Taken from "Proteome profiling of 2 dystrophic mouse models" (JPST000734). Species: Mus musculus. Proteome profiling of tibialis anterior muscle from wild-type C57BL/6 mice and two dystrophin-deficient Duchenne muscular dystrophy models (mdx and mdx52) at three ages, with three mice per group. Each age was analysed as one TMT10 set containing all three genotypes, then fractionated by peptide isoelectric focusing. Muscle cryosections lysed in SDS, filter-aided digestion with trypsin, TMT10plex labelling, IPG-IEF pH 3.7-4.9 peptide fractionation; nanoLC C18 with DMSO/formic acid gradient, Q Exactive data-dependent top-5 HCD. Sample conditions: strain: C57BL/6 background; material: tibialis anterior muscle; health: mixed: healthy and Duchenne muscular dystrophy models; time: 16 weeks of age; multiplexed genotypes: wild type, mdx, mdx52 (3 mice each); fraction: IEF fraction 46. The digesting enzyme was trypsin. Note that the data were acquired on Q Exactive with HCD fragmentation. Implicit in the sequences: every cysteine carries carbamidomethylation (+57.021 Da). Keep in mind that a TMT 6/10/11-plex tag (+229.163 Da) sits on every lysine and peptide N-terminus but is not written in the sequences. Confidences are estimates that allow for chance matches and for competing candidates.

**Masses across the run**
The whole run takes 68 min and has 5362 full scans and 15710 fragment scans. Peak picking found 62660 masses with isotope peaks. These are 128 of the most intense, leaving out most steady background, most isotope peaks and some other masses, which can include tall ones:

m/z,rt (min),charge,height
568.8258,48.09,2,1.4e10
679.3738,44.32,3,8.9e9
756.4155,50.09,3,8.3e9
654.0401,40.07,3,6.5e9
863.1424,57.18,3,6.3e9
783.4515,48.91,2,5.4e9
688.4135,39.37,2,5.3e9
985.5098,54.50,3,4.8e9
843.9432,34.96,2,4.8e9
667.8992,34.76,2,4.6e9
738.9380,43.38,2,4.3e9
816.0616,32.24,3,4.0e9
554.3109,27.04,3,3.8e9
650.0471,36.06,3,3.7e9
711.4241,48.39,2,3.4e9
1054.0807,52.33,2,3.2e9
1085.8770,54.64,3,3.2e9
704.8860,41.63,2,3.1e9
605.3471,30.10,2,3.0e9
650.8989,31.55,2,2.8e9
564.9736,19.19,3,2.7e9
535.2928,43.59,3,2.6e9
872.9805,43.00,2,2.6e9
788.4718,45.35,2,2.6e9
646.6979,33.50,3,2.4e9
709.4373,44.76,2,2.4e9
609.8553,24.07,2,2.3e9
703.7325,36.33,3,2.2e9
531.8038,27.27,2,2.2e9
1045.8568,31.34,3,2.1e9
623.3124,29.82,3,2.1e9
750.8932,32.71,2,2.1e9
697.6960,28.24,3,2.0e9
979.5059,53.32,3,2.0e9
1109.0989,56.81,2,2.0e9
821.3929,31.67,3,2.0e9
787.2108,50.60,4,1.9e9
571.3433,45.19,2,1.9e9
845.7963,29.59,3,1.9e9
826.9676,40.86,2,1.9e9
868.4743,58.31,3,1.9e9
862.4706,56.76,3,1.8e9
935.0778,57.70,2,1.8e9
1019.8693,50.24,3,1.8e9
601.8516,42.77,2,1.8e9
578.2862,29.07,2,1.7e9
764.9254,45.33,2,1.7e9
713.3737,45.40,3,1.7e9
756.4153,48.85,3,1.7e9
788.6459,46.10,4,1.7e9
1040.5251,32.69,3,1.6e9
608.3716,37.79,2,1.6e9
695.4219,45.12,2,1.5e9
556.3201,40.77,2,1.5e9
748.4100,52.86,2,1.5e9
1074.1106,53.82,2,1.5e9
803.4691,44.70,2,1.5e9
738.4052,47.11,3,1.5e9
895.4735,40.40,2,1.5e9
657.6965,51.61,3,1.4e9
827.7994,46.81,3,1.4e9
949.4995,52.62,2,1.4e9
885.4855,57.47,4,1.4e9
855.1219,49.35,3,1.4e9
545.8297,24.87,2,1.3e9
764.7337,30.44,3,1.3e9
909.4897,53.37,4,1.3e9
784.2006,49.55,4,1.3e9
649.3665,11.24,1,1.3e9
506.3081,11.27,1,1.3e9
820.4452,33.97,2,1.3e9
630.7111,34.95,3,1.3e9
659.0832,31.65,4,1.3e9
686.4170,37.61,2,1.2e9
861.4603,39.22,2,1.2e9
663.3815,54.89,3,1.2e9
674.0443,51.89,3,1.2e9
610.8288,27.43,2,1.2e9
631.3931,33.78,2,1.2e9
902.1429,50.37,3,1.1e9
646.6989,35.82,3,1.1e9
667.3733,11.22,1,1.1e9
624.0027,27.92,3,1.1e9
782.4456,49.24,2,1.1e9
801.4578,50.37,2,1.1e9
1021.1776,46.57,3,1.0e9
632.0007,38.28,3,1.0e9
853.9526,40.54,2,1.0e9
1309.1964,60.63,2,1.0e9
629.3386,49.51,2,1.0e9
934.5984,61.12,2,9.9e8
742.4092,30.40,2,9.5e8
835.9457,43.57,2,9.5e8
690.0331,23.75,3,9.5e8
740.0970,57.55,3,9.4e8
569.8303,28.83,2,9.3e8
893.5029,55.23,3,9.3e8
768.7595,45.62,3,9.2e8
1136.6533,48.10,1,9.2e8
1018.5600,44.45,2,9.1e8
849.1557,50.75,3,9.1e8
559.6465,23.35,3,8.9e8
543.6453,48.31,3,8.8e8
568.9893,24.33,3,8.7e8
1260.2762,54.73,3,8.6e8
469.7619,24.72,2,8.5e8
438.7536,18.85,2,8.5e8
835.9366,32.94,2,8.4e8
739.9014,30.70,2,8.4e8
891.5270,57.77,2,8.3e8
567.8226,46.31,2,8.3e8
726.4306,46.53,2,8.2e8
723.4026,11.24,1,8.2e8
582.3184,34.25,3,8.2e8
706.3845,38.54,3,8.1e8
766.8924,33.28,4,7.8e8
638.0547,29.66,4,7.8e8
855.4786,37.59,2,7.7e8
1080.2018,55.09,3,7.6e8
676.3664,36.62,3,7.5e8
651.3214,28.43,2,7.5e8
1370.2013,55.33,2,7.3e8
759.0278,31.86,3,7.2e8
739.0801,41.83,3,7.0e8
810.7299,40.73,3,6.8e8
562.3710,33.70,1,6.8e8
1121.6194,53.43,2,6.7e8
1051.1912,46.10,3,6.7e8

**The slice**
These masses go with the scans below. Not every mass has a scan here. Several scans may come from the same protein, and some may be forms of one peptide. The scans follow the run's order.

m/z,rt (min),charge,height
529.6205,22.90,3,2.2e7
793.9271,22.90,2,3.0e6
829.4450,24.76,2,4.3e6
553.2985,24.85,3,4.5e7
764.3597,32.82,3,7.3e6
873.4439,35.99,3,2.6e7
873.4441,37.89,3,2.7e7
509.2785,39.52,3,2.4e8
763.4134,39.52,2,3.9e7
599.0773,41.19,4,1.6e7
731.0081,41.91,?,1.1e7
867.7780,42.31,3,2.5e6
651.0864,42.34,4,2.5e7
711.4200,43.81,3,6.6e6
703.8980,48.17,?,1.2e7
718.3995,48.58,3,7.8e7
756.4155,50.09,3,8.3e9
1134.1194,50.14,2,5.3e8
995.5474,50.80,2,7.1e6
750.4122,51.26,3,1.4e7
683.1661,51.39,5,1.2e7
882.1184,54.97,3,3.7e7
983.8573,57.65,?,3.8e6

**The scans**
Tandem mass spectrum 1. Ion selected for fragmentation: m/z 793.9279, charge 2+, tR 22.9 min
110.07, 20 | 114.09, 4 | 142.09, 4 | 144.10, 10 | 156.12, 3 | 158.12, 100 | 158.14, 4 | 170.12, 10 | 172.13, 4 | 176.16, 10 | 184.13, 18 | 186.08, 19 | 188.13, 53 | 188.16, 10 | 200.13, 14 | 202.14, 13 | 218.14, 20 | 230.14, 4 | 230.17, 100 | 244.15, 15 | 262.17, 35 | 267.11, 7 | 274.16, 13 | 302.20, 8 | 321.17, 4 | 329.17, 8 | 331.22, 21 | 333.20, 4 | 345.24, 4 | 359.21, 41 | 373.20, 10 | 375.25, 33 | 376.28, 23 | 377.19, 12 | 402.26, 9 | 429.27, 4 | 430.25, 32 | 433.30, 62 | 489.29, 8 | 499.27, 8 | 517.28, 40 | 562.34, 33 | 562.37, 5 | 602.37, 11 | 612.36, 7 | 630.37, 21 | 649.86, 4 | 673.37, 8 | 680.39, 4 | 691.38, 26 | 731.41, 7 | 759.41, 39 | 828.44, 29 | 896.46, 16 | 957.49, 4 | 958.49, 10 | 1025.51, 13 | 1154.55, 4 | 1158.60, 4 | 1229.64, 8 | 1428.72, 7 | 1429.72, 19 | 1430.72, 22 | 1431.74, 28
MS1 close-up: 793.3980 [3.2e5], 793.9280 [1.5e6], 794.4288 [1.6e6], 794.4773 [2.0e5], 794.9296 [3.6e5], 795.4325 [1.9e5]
Sequence: EASLEHEEGK [very strong]
What each peak is: 110.07 [Imm-H], 230.17 [whole tag], 267.11 [internal-EH], 331.22 [a1], 359.21 [b1], 376.28 [y1], 402.26 [a2], 430.25 [b2], 433.30 [y2], 489.29 [a3], 499.27 [b3-H2O], 517.28 [b3], 562.34 [y3], 602.37 [a4], 612.36 [b4-H2O], 630.37 [b4], 673.37 [y4-H2O], 691.38 [y4], 731.41 [a5], 759.41 [b5], 828.44 [y5], 896.46 [b6], 957.49 [y6], 1025.51 [b7], 1154.55 [b8]

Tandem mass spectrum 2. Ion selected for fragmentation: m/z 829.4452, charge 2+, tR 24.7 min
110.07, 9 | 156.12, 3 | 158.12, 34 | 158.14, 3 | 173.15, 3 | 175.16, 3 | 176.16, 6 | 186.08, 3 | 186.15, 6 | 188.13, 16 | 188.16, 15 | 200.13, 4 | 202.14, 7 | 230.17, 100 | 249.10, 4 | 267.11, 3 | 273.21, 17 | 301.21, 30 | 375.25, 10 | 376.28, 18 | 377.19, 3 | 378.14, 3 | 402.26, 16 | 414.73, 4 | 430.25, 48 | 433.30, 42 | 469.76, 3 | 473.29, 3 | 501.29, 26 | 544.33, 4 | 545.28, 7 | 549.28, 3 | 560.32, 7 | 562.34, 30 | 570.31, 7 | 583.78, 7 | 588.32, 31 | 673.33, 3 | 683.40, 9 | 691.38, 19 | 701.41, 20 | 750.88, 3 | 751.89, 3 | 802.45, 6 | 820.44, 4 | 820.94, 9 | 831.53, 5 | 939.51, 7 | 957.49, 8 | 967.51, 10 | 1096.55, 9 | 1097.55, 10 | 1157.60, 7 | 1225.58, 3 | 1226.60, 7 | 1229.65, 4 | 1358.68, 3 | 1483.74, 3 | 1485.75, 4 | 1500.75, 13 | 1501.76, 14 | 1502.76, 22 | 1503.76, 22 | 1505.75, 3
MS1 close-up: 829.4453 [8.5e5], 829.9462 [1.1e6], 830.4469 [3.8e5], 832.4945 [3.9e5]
Compared with scan 1, this peptide measures about 71.03 Da heavier. Shared peaks include that scan's y1, y2, y3, y4 and y6. Shifted by that mass: that scan's b1 to 430.25 (b2 here), b2 to 501.29 (b3 here), b3 to 588.32 (b4 here), b4 to 701.41 (b5 here), b6 to 967.51 (b7 here).
Sequence: AEASLEHEEGK [very strong]
What each peak is: 110.07 [Imm-H], 230.17 [whole tag], 249.10 [internal-EH-H2O], 267.11 [internal-EH], 273.21 [a1], 301.21 [b1], 376.28 [y1], 402.26 [a2], 414.73 [y5++], 430.25 [b2], 433.30 [y2], 473.29 [a3], 501.29 [b3], 544.33 [y3-H2O], 560.32 [a4], 562.34 [y3], 570.31 [b4-H2O], 588.32 [b4], 683.40 [b5-H2O], 691.38 [y4], 701.41 [b5], 820.44 [precursor-H2O++], 820.94 [precursor-NH3++], 939.51 [a7], 957.49 [y6], 967.51 [b7], 1096.55 [b8], 1097.55 [b8 isotope], 1157.60 [y8]

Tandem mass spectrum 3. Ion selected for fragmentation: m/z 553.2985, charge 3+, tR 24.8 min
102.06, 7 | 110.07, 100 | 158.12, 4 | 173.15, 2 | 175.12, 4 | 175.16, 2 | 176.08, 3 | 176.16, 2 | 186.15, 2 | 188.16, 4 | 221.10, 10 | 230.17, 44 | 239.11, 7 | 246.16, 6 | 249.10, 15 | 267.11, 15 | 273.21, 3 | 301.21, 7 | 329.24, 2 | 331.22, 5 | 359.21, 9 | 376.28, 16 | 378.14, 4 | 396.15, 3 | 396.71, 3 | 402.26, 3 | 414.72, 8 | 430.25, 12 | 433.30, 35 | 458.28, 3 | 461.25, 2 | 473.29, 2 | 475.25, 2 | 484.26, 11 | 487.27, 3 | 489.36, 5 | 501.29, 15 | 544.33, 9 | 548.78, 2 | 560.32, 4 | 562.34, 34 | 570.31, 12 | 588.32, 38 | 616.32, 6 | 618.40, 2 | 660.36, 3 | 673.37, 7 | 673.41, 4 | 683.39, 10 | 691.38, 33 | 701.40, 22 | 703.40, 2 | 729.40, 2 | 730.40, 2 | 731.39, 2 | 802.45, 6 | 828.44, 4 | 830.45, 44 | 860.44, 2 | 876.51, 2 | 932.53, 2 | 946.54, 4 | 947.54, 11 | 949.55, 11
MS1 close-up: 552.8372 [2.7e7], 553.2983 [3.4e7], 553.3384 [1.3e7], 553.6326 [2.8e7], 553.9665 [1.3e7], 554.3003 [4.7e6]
Same neutral mass as scan 2, in a different charge state and at about the same time. Shared peaks include scan 2's b3, b4, b5, y1, y2, y3, y4 and y5++.
Sequence: AEASLEHEEGK [very strong]
What each peak is: 102.06 [Imm-E], 110.07 [Imm-H], 230.17 [whole tag], 239.11 [internal-EH-CO], 249.10 [internal-EH-H2O], 267.11 [internal-EH], 273.21 [a1], 301.21 [b1], 376.28 [y1], 378.14 [internal-EHE-H2O], 396.15 [internal-EHE], 402.26 [a2], 414.72 [y5++], 430.25 [b2], 433.30 [y2], 473.29 [a3], 475.25 [b7-H2O++], 484.26 [b7++], 501.29 [b3], 544.33 [y3-H2O], 548.78 [b8++], 560.32 [a4], 562.34 [y3], 570.31 [b4-H2O], 588.32 [b4], 673.37 [y4-H2O], 673.41 [a5], 683.39 [b5-H2O], 691.38 [y4], 701.40 [b5], 802.45 [a6], 828.44 [y5], 830.45 [b6]

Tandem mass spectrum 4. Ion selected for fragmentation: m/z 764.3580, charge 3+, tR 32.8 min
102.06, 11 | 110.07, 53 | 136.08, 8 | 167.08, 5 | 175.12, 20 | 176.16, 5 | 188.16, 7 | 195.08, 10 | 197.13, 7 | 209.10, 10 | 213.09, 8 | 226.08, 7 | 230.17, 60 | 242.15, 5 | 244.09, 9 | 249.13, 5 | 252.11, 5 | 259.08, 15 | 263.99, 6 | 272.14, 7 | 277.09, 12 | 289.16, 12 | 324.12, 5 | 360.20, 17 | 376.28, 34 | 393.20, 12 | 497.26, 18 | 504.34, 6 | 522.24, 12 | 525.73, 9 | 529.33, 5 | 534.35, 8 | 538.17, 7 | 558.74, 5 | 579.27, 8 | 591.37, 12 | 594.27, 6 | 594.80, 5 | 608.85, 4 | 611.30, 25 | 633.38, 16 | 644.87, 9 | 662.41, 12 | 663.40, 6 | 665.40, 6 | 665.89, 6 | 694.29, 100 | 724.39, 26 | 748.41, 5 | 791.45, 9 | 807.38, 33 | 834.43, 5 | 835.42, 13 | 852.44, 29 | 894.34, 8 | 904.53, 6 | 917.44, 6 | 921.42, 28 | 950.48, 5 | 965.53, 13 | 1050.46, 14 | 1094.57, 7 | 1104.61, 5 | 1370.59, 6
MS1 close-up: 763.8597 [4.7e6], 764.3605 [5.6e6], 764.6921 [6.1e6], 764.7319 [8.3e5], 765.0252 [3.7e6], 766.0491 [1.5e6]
Sequence: M[+31.9898]EGDLNEM[+15.9949]EIQLNHANR [strong]
What each peak is: 102.06 [Imm-E], 110.07 [Imm-H], 175.12 [y1], 209.10 [internal-HA], 226.08 [internal-NE-H2O], 230.17 [whole tag], 242.15 [internal-IQ], 244.09 [internal-NE], 249.13 [y4++], 252.11 [internal-NH], 259.08 [internal-EM[+15.9949]-H2O], 272.14 [y2-NH3], 277.09 [internal-EM[+15.9949]], 289.16 [y2], 360.20 [y3], 393.20 [b1], 497.26 [y4], 522.24 [b2], 579.27 [b3], 594.27 [y5-NH3], 611.30 [y5], 694.29 [b4], 724.39 [y6], 807.38 [b5], 835.42 [y7-NH3], 852.44 [y7], 921.42 [b6], 965.53 [y8], 1050.46 [b7], 1094.57 [y9]

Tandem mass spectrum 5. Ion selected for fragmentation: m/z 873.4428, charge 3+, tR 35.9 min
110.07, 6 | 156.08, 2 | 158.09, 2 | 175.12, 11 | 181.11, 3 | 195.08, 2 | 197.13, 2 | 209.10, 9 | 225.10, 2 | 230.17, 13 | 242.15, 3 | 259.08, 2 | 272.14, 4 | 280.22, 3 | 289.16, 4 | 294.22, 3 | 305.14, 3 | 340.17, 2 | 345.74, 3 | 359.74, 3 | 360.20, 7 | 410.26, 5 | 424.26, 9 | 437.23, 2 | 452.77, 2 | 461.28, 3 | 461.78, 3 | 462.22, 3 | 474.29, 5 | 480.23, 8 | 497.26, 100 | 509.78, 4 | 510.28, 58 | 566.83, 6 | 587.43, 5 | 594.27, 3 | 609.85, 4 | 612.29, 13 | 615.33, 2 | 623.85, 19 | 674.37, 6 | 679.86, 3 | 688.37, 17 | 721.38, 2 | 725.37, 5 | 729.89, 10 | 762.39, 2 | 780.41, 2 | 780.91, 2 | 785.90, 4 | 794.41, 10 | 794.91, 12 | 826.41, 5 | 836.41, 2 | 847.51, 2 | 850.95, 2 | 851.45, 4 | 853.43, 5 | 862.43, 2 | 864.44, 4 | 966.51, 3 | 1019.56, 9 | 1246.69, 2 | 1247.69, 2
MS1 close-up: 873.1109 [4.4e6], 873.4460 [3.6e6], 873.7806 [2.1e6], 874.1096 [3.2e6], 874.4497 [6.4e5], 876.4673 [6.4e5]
Sequence: KMEGDLNEM[+15.9949]EIQLN[+0.9840]HANR at M+1 [strong]
What each peak is: 110.07 [Imm-H], 158.09 [y1-NH3], 175.12 [y1], 181.11 [internal-HA-CO], 209.10 [internal-HA], 230.17 [whole tag], 242.15 [internal-IQ], 272.14 [y2-NH3], 289.16 [y2], 294.22 [b1++], 359.74 [b2++], 360.20 [y3], 424.26 [b3++], 452.77 [b4++], 480.23 [y4-NH3], 497.26 [y4], 510.28 [b5++], 566.83 [b6++], 587.43 [b1], 612.29 [y5], 615.33 [b7-NH3++], 623.85 [b7++], 679.86 [b8-NH3++], 688.37 [b8++], 725.37 [y6], 826.41 [b10++], 836.41 [y7-NH3], 847.51 [b3], 853.43 [y7], 966.51 [y8], 1019.56 [b5], 1246.69 [b7], 1247.69 [b7 isotope]

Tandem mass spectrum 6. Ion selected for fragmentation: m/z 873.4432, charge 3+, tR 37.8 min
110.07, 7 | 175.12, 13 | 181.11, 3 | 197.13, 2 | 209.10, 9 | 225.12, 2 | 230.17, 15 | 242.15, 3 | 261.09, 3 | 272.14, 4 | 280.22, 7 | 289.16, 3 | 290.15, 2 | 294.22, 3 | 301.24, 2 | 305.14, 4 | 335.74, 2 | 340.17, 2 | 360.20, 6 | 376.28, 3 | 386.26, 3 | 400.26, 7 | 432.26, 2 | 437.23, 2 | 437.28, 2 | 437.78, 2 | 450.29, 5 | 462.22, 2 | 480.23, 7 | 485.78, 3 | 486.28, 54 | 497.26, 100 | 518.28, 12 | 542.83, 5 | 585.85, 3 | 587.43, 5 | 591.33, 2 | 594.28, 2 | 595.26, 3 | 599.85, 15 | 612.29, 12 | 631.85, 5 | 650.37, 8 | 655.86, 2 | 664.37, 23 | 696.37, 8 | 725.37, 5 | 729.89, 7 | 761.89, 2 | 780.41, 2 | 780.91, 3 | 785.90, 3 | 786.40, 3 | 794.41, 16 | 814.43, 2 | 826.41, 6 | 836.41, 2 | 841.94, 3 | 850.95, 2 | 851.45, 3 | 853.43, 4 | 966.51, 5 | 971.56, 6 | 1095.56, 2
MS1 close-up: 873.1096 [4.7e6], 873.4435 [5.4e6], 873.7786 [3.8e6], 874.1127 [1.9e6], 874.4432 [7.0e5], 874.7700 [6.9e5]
Sequence: KM[+15.9949]EGDLNEMEIQLN[+0.9840]HANR at M+1 [strong]
What each peak is: 110.07 [Imm-H], 175.12 [y1], 181.11 [internal-HA-CO], 209.10 [internal-HA], 230.17 [whole tag], 242.15 [internal-IQ], 261.09 [internal-EM], 272.14 [y2-NH3], 289.16 [y2], 294.22 [b1++], 360.20 [y3], 432.26 [b3++], 480.23 [y4-NH3], 497.26 [y4], 518.28 [b5++], 587.43 [b1], 595.26 [y5-NH3], 612.29 [y5], 631.85 [b7++], 696.37 [b8++], 725.37 [y6], 761.89 [b9++], 826.41 [b10++], 836.41 [y7-NH3], 853.43 [y7], 966.51 [y8], 971.56 [b5-CH4SO], 1095.56 [y9]

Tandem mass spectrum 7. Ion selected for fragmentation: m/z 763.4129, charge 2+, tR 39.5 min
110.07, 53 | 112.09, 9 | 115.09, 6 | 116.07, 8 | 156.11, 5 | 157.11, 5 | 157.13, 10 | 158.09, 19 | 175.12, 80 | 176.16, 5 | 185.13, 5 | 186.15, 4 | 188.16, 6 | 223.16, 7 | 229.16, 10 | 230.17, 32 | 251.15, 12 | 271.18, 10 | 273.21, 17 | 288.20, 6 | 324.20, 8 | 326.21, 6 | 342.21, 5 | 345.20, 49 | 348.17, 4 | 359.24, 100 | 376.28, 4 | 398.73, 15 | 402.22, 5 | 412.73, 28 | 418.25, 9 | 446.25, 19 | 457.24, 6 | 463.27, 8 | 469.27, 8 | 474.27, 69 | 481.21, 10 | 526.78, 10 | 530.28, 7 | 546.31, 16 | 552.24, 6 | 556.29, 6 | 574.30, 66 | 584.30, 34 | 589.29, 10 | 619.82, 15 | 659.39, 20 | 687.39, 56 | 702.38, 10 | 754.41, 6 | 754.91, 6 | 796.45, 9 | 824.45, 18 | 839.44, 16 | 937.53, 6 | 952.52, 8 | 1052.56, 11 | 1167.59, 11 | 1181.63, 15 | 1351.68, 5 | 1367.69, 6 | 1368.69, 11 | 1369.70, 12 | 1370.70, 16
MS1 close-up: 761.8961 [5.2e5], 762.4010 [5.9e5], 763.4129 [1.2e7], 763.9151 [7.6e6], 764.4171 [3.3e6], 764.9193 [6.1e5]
Sequence: DTQLHLDDALR [very strong]
What each peak is: 110.07 [Imm-H], 112.09 [Imm-R-NH3], 157.11 [y1-H2O], 157.13 [internal-AL-CO], 158.09 [y1-NH3], 175.12 [y1], 185.13 [internal-AL], 223.16 [internal-LH-CO], 230.17 [whole tag], 251.15 [internal-LH], 271.18 [y2-NH3], 288.20 [y2], 342.21 [y3-NH3], 345.20 [b1], 359.24 [y3], 412.73 [b5++], 418.25 [a2], 446.25 [b2], 457.24 [y4-NH3], 469.27 [b6++], 474.27 [y4], 481.21 [internal-HLDD], 526.78 [b7++], 546.31 [a3], 556.29 [b3-H2O], 574.30 [b3], 584.30 [b8++], 589.29 [y5], 619.82 [b9++], 659.39 [a4], 687.39 [b4], 702.38 [y6], 754.41 [precursor-H2O++], 754.91 [precursor-H2O++ isotope], 796.45 [a5], 824.45 [b5], 839.44 [y7], 937.53 [b6], 952.52 [y8], 1052.56 [b7], 1167.59 [b8], 1181.63 [y10]

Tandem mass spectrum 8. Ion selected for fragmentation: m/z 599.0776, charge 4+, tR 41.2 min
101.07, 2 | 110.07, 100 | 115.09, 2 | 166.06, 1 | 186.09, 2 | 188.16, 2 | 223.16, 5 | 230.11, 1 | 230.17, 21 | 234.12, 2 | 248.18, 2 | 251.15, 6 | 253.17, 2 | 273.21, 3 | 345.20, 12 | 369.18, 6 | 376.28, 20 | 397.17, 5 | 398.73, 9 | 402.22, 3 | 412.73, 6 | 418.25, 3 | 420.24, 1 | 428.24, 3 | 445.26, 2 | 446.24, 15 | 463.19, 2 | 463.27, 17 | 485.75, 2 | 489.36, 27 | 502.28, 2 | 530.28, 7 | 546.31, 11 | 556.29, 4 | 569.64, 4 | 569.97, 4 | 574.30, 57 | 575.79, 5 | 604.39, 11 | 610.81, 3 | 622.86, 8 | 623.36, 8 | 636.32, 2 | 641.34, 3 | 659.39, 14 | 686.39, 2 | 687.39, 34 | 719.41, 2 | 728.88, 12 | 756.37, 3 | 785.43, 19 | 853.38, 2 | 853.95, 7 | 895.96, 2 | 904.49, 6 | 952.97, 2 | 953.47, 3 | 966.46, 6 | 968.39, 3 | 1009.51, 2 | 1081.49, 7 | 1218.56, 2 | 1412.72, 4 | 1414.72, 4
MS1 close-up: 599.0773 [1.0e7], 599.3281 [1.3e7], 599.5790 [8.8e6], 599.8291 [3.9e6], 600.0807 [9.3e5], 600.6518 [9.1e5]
Sequence: DTQLHLDD[-18.0106]ALRGQDDLK [weak]; DTQLHLD[-18.0106]DALRGQDDLK [weak]
What each peak is (best match): 101.07 [Imm-Q], 110.07 [Imm-H], 186.09 [internal-GQ], 223.16 [internal-LH-CO], 230.11 [internal-TQ], 230.17 [whole tag], 251.15 [internal-LH], 345.20 [b1], 376.28 [y1], 397.17 [internal-LDD[-18.0106]A], 412.73 [b5++], 418.25 [a2], 428.24 [b2-H2O], 446.24 [b2], 463.19 [internal-HLDD[-18.0106]], 489.36 [y2], 546.31 [a3], 556.29 [b3-H2O], 569.64 [y13+++], 569.97 [y13+++ isotope], 574.30 [b3], 604.39 [y3], 610.81 [b9++], 622.86 [y9++], 623.36 [y9++ isotope], 659.39 [a4], 687.39 [b4], 719.41 [y4], 728.88 [y11++], 785.43 [y12++], 853.95 [y13++], 904.49 [y6], 952.97 [b15++], 953.47 [b15++ isotope], 1009.51 [b16++]

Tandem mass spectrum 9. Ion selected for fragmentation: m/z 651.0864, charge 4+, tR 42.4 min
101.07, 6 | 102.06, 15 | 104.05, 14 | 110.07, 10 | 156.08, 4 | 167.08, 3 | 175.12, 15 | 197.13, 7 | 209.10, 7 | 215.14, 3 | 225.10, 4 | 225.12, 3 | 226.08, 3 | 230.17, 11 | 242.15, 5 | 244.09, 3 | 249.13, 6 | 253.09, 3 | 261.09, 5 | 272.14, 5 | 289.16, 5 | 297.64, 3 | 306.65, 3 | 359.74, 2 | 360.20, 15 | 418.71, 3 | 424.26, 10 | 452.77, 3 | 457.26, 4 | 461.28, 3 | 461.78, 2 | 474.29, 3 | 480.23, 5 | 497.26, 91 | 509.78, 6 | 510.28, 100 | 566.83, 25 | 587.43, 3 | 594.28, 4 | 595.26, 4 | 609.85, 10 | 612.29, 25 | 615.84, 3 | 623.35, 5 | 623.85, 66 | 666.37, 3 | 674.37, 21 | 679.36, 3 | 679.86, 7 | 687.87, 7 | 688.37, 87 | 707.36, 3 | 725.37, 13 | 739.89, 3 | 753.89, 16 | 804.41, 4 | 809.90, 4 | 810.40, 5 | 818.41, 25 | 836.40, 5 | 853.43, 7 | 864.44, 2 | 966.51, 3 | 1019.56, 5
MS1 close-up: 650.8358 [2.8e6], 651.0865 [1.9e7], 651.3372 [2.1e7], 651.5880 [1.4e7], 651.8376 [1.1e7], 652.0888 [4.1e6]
Compared with scan 4, the neutral mass is about 310.26 Da heavier. Recurring here: that scan's y1, y2, y3, y4 and y4++.
Sequence: KMEGDLNEMEIQLN[+0.9840]HANR [very strong]
What each peak is: 101.07 [Imm-Q], 102.06 [Imm-E], 104.05 [Imm-M], 110.07 [Imm-H], 175.12 [y1], 209.10 [internal-HA], 225.10 [internal-N[+0.9840]H-CO], 226.08 [internal-NE-H2O], 230.17 [whole tag], 242.15 [internal-IQ], 244.09 [internal-NE], 249.13 [y4++], 253.09 [internal-N[+0.9840]H], 261.09 [internal-ME], 272.14 [y2-NH3], 289.16 [y2], 306.65 [y5++], 359.74 [b2++], 360.20 [y3], 418.71 [y7-NH3++], 424.26 [b3++], 452.77 [b4++], 480.23 [y4-NH3], 497.26 [y4], 510.28 [b5++], 566.83 [b6++], 587.43 [b1], 595.26 [y5-NH3], 612.29 [y5], 623.85 [b7++], 679.36 [b8-H2O++], 679.86 [b8-NH3++], 688.37 [b8++], 725.37 [y6], 753.89 [b9++], 809.90 [b10-NH3++], 810.40 [b10-NH3++ isotope], 818.41 [b10++], 836.40 [y7-NH3], 853.43 [y7], 966.51 [y8], 1019.56 [b5]

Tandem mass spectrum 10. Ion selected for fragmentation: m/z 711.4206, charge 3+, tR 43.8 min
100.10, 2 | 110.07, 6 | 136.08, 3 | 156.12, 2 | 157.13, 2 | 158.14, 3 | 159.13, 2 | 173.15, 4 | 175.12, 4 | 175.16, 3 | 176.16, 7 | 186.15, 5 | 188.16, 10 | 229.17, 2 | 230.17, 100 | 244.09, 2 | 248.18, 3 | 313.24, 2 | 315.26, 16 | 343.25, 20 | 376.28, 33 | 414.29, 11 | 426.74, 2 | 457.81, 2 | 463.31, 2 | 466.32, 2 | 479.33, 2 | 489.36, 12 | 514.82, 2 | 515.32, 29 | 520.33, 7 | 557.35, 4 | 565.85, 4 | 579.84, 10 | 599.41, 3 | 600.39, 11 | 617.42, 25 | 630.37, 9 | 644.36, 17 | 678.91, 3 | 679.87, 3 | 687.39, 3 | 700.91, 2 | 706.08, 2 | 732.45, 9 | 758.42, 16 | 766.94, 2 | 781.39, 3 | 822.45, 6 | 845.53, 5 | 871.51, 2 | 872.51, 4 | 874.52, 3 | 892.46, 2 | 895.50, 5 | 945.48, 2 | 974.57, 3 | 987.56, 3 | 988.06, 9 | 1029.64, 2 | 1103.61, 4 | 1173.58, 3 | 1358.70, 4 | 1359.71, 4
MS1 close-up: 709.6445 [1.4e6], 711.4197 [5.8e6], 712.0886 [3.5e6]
Sequence: IAE[+14.0157]KDEEIDQLK [strong]
What each peak is: 230.17 [whole tag], 244.09 [internal-DQ], 315.26 [a1], 343.25 [b1], 376.28 [y1], 414.29 [b2], 457.81 [b4++], 489.36 [y2], 515.32 [b5++], 557.35 [b3], 579.84 [b6++], 599.41 [y3-H2O], 600.39 [y3-NH3], 617.42 [y3], 644.36 [b7++], 687.39 [internal-AE[+14.0157]KD], 700.91 [b8++], 732.45 [y4], 758.42 [b9++], 822.45 [b10++], 845.53 [y5], 895.50 [y11++], 974.57 [y6], 1029.64 [b5], 1103.61 [y7]

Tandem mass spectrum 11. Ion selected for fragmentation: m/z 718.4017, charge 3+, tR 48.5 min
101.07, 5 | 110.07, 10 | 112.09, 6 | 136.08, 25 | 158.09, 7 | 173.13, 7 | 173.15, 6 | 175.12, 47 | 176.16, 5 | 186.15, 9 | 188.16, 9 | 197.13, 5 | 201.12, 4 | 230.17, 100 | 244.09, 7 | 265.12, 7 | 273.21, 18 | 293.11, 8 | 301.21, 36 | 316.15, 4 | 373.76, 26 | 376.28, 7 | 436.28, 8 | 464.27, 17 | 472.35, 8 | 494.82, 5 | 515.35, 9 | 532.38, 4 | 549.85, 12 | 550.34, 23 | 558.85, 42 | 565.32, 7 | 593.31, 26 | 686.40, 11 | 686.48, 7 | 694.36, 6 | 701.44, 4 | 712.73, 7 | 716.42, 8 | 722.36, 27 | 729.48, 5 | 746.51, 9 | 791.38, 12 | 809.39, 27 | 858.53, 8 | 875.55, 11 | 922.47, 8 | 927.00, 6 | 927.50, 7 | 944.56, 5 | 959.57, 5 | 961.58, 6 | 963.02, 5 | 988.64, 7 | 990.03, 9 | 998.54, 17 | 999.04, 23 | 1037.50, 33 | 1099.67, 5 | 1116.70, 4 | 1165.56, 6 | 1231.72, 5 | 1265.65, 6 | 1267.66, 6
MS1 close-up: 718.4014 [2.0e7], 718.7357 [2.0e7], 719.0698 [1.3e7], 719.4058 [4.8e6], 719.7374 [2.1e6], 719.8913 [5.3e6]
Sequence: AYEESLDQLETLKR [very strong]
What each peak is: 101.07 [Imm-Q], 112.09 [Imm-R-NH3], 136.08 [Imm-Y], 158.09 [y1-NH3], 173.13 [internal-SL-CO], 175.12 [y1], 201.12 [internal-SL], 230.17 [whole tag], 244.09 [internal-DQ], 265.12 [internal-YE-CO], 273.21 [a1], 293.11 [internal-YE], 301.21 [b1], 316.15 [internal-SLD], 373.76 [y4++], 436.28 [a2], 464.27 [b2], 494.82 [y6++], 515.35 [y2-NH3], 532.38 [y2], 549.85 [y7-H2O++], 558.85 [y7++], 565.32 [a3], 593.31 [b3], 694.36 [a4], 701.44 [internal-ETLK], 716.42 [y10++], 722.36 [b4], 729.48 [y4-NH3], 746.51 [y4], 791.38 [b5-H2O], 809.39 [b5], 858.53 [y5-NH3], 875.55 [y5], 922.47 [b6], 927.00 [y13++], 927.50 [y13++ isotope], 988.64 [y6], 1037.50 [b7], 1099.67 [y7-NH3], 1116.70 [y7], 1165.56 [b8], 1231.72 [y8]

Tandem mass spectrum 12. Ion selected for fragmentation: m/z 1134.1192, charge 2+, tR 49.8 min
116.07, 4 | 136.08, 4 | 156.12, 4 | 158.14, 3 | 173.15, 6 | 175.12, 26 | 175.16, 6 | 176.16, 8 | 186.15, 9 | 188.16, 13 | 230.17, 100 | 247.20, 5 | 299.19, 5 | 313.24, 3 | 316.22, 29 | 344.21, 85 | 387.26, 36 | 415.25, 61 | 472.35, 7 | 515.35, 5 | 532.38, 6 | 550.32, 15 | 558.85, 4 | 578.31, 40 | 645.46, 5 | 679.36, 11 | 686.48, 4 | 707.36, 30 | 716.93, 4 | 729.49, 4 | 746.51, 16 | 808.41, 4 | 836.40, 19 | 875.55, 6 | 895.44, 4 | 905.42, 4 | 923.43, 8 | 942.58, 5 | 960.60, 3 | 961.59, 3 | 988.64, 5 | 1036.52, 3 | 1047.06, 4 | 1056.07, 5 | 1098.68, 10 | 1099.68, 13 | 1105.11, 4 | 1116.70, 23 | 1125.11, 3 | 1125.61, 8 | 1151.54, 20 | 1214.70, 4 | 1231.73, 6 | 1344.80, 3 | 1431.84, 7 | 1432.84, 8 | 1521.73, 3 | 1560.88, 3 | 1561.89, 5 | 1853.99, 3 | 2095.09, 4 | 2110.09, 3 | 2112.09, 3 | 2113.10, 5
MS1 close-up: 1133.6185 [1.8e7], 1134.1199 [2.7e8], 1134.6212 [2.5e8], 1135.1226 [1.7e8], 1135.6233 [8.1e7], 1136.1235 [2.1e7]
Relative to scan 11, the neutral mass is about 114.04 Da heavier. Recurring here: that scan's y1, y2, y4, y5, y6, y7, y7++ and y8. Shifted by that mass: scan 11's b1 to 415.25 (b2 here), b2 to 578.31 (b3 here), b3 to 707.36 (b4 here), b4 to 836.40 (b5 here), b5 to 923.43 (b6 here).
Sequence: NAYEESLDQLETLKR [very strong]
What each peak is: 136.08 [Imm-Y], 175.12 [y1], 230.17 [whole tag], 316.22 [a1], 344.21 [b1], 387.26 [a2], 415.25 [b2], 515.35 [y2-NH3], 532.38 [y2], 550.32 [a3], 558.85 [y7++], 578.31 [b3], 645.46 [y3], 679.36 [a4], 707.36 [b4], 729.49 [y4-NH3], 746.51 [y4], 808.41 [a5], 836.40 [b5], 875.55 [y5], 895.44 [a6], 905.42 [b6-H2O], 923.43 [b6], 988.64 [y6], 1036.52 [b7], 1047.06 [b14++], 1098.68 [y7-H2O], 1099.68 [y7-NH3], 1116.70 [y7], 1125.11 [precursor-H2O++], 1125.61 [precursor-NH3++], 1151.54 [b8], 1214.70 [y8-NH3], 1231.73 [y8], 1344.80 [y9], 1431.84 [y10], 1432.84 [y10 isotope], 1521.73 [b11], 1560.88 [y11], 1561.89 [y11 isotope]

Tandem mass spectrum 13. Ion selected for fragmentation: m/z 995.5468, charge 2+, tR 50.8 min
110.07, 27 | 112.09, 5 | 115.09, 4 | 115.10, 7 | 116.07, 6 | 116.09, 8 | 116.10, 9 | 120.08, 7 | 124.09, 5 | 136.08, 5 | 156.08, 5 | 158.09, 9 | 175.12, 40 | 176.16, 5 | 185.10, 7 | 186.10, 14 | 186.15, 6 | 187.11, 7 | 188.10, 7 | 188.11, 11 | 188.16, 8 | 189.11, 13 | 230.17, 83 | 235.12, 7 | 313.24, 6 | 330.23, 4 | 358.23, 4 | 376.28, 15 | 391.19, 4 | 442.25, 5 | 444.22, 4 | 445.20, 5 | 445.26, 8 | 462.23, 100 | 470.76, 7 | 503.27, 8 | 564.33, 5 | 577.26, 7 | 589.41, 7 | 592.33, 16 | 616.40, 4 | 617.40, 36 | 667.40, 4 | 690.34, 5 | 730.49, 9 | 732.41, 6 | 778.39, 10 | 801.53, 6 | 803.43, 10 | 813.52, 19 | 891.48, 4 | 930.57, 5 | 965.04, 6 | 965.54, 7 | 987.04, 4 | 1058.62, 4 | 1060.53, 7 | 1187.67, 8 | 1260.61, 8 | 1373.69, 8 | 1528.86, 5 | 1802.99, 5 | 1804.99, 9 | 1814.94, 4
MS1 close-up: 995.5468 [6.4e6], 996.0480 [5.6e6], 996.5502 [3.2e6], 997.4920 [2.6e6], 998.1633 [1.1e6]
Sequence: SRRVAEQELLDASER at M+2 [very strong]
What each peak is: 112.09 [Imm-R-NH3], 158.09 [y1-NH3], 175.12 [y1], 230.17 [whole tag], 391.19 [y3], 444.22 [y4-H2O], 445.20 [y4-NH3], 462.23 [y4], 577.26 [y5], 690.34 [y6], 803.43 [y7], 1060.53 [y9], 1260.61 [y11]

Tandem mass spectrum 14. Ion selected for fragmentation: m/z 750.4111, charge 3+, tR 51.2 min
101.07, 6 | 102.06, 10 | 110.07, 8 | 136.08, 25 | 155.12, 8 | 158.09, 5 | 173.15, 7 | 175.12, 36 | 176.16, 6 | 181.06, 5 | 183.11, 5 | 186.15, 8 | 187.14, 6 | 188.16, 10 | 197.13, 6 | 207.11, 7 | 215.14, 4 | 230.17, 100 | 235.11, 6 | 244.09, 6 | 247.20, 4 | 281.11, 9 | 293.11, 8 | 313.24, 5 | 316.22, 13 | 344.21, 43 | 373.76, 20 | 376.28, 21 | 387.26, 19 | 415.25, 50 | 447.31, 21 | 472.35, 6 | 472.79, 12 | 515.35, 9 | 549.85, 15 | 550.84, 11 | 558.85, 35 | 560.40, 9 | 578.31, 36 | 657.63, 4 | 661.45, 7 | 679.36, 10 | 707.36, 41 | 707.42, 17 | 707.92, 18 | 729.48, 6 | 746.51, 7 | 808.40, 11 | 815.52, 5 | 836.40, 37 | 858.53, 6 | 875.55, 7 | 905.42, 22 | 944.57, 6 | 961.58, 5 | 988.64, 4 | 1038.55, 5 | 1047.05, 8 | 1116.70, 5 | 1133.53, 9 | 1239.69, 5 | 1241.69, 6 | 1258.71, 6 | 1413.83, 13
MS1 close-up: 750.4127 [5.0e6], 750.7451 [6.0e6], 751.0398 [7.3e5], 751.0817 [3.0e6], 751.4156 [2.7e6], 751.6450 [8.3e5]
Sequence: NAYEES[-18.0106]LDQLETLKR [weak]; NAYEESLD[-18.0106]QLETLKR [weak]
What each peak is (best match): 101.07 [Imm-Q], 102.06 [Imm-E], 136.08 [Imm-Y], 155.12 [internal-S[-18.0106]L-CO], 158.09 [y1-NH3], 175.12 [y1], 183.11 [internal-S[-18.0106]L], 187.14 [internal-TL-CO], 197.13 [internal-TL-H2O], 207.11 [internal-AY-CO], 215.14 [internal-TL], 230.17 [whole tag], 235.11 [internal-AY], 244.09 [internal-DQ], 293.11 [internal-YE], 316.22 [a1], 344.21 [b1], 373.76 [y4++], 387.26 [a2], 415.25 [b2], 515.35 [y2-NH3], 549.85 [y7-H2O++], 558.85 [y7++], 578.31 [b3], 679.36 [a4], 707.36 [b4], 707.42 [y10++], 707.92 [y10++ isotope], 729.48 [y4-NH3], 746.51 [y4], 808.40 [a5], 836.40 [b5], 858.53 [y5-NH3], 875.55 [y5], 905.42 [b6], 988.64 [y6], 1116.70 [y7], 1133.53 [b8], 1413.83 [y10]

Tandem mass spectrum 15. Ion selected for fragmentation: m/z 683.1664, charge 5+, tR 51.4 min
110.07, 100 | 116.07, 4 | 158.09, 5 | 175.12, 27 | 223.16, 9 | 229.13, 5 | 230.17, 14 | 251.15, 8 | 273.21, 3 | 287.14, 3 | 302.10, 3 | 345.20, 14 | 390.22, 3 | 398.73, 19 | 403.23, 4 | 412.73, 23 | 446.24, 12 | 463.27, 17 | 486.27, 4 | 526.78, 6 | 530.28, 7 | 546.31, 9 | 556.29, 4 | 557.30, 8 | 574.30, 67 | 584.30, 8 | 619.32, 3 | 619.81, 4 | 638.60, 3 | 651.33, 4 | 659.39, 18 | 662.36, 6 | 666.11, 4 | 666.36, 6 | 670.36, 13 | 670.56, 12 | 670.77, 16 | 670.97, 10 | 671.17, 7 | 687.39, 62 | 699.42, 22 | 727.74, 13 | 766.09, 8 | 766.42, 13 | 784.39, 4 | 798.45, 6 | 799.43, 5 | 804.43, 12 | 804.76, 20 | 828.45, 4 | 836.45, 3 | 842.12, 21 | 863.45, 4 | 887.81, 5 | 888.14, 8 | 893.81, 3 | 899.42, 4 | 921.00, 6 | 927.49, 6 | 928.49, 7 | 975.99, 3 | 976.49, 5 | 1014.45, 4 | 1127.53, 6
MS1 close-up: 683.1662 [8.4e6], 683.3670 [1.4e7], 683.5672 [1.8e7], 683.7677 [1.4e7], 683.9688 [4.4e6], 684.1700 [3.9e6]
Sequence: unidentified

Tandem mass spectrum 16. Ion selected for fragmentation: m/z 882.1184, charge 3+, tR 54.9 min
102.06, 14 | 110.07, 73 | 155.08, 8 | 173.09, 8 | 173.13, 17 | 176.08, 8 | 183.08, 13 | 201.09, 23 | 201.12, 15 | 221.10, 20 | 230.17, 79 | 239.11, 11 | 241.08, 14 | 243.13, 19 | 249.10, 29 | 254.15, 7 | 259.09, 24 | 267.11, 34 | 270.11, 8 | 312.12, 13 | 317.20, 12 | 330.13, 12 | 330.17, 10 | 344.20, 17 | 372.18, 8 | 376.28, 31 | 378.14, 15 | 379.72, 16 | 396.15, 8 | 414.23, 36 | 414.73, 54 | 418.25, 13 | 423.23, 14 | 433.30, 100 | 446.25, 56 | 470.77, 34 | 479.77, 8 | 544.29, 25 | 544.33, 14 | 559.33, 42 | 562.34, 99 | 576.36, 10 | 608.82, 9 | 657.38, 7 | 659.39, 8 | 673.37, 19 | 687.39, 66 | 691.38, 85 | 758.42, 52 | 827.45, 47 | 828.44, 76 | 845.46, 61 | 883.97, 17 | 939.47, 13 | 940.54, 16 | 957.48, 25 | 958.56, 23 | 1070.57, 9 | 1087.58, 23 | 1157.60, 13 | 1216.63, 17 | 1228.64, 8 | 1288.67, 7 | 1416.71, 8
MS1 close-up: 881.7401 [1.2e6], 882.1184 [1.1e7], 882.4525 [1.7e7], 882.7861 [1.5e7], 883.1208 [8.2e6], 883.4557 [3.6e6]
Against scan 2, this peptide measures about 986.46 Da heavier. Shared peaks include scan 2's y1, y2, y3, y4, y5++, y6 and y8. Shifted by that mass: that scan's b2 to 1416.71 (b11 here).
Sequence: SELQASLEEAEASLEHEEGK [very strong]
What each peak is: 102.06 [Imm-E], 110.07 [Imm-H], 173.09 [internal-EA-CO], 173.13 [internal-SL-CO], 183.08 [internal-EA-H2O], 201.09 [internal-EA], 201.12 [internal-SL], 230.17 [whole tag], 239.11 [internal-EH-CO], 241.08 [internal-EE-H2O], 243.13 [internal-EL], 249.10 [internal-EH-H2O], 259.09 [internal-EE], 267.11 [internal-EH], 312.12 [internal-EEA-H2O], 317.20 [b1], 330.13 [internal-EEA], 330.17 [internal-SLE], 372.18 [internal-LEE], 376.28 [y1], 378.14 [internal-EHE-H2O], 396.15 [internal-EHE], 414.73 [y5++], 418.25 [a2], 433.30 [y2], 446.25 [b2], 544.33 [y3-H2O], 559.33 [b3], 562.34 [y3], 659.39 [a4], 673.37 [y4-H2O], 687.39 [b4], 691.38 [y4], 758.42 [b5], 827.45 [b6-H2O], 828.44 [y5], 845.46 [b6], 939.47 [y6-H2O], 957.48 [y6], 1070.57 [y7], 1087.58 [b8], 1157.60 [y8], 1216.63 [b9], 1228.64 [y9], 1416.71 [b11]

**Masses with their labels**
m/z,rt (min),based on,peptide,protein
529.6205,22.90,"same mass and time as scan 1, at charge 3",EASLEHEEGK,Myh4 (or a close relative)
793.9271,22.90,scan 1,EASLEHEEGK,Myh4 (or a close relative)
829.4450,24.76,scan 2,AEASLEHEEGK,Myh4 (or a close relative)
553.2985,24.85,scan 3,AEASLEHEEGK,Myh4 (or a close relative)
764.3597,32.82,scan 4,M[+31.9898]EGDLNEM[+15.9949]EIQLNHANR,Myh4 (or a close relative)
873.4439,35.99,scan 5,KMEGDLNEM[+15.9949]EIQLN[+0.9840]HANR at M+1,Myh4 (or a close relative)
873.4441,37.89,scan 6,KM[+15.9949]EGDLNEMEIQLN[+0.9840]HANR at M+1,Myh4 (or a close relative)
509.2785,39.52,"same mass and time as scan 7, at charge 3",DTQLHLDDALR,Myh4 (or a close relative)
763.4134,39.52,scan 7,DTQLHLDDALR,Myh4 (or a close relative)
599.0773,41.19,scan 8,DTQLHLDD[-18.0106]ALRGQDDLK (site uncertain),Myh4
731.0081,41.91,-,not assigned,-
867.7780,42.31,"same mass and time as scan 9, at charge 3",KMEGDLNEMEIQLN[+0.9840]HANR,Myh4 (or a close relative)
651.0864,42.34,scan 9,KMEGDLNEMEIQLN[+0.9840]HANR,Myh4 (or a close relative)
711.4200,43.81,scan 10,IAE[+14.0157]KDEEIDQLK,Myh4 (or a close relative)
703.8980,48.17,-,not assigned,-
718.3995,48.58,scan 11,AYEESLDQLETLKR,Myh4 (or a close relative)
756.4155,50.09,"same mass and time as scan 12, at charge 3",NAYEESLDQLETLKR,Myh4 (or a close relative)
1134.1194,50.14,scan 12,NAYEESLDQLETLKR,Myh4 (or a close relative)
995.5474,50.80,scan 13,SRRVAEQELLDASER at M+2,Myh4
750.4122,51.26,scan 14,NAYEES[-18.0106]LDQLETLKR (site uncertain),Myh4 (or a close relative)
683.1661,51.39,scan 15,not assigned,-
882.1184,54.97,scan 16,SELQASLEEAEASLEHEEGK,Myh4
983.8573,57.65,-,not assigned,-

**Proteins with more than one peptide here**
- Scans 1, 2, 3, 4, 5, 6, 7, 8, 9, 10, 11, 12, 13, 14 and 16: 11 peptides of Myosin-4 (Myh4, Q5SX39). These scans cover residues 1490-1504, 1542-1561, 1580-1591, 1621-1638, 1656-1672 and 1702-1716 of its 1939 residues. 8 of the peptides could also come from a close relative.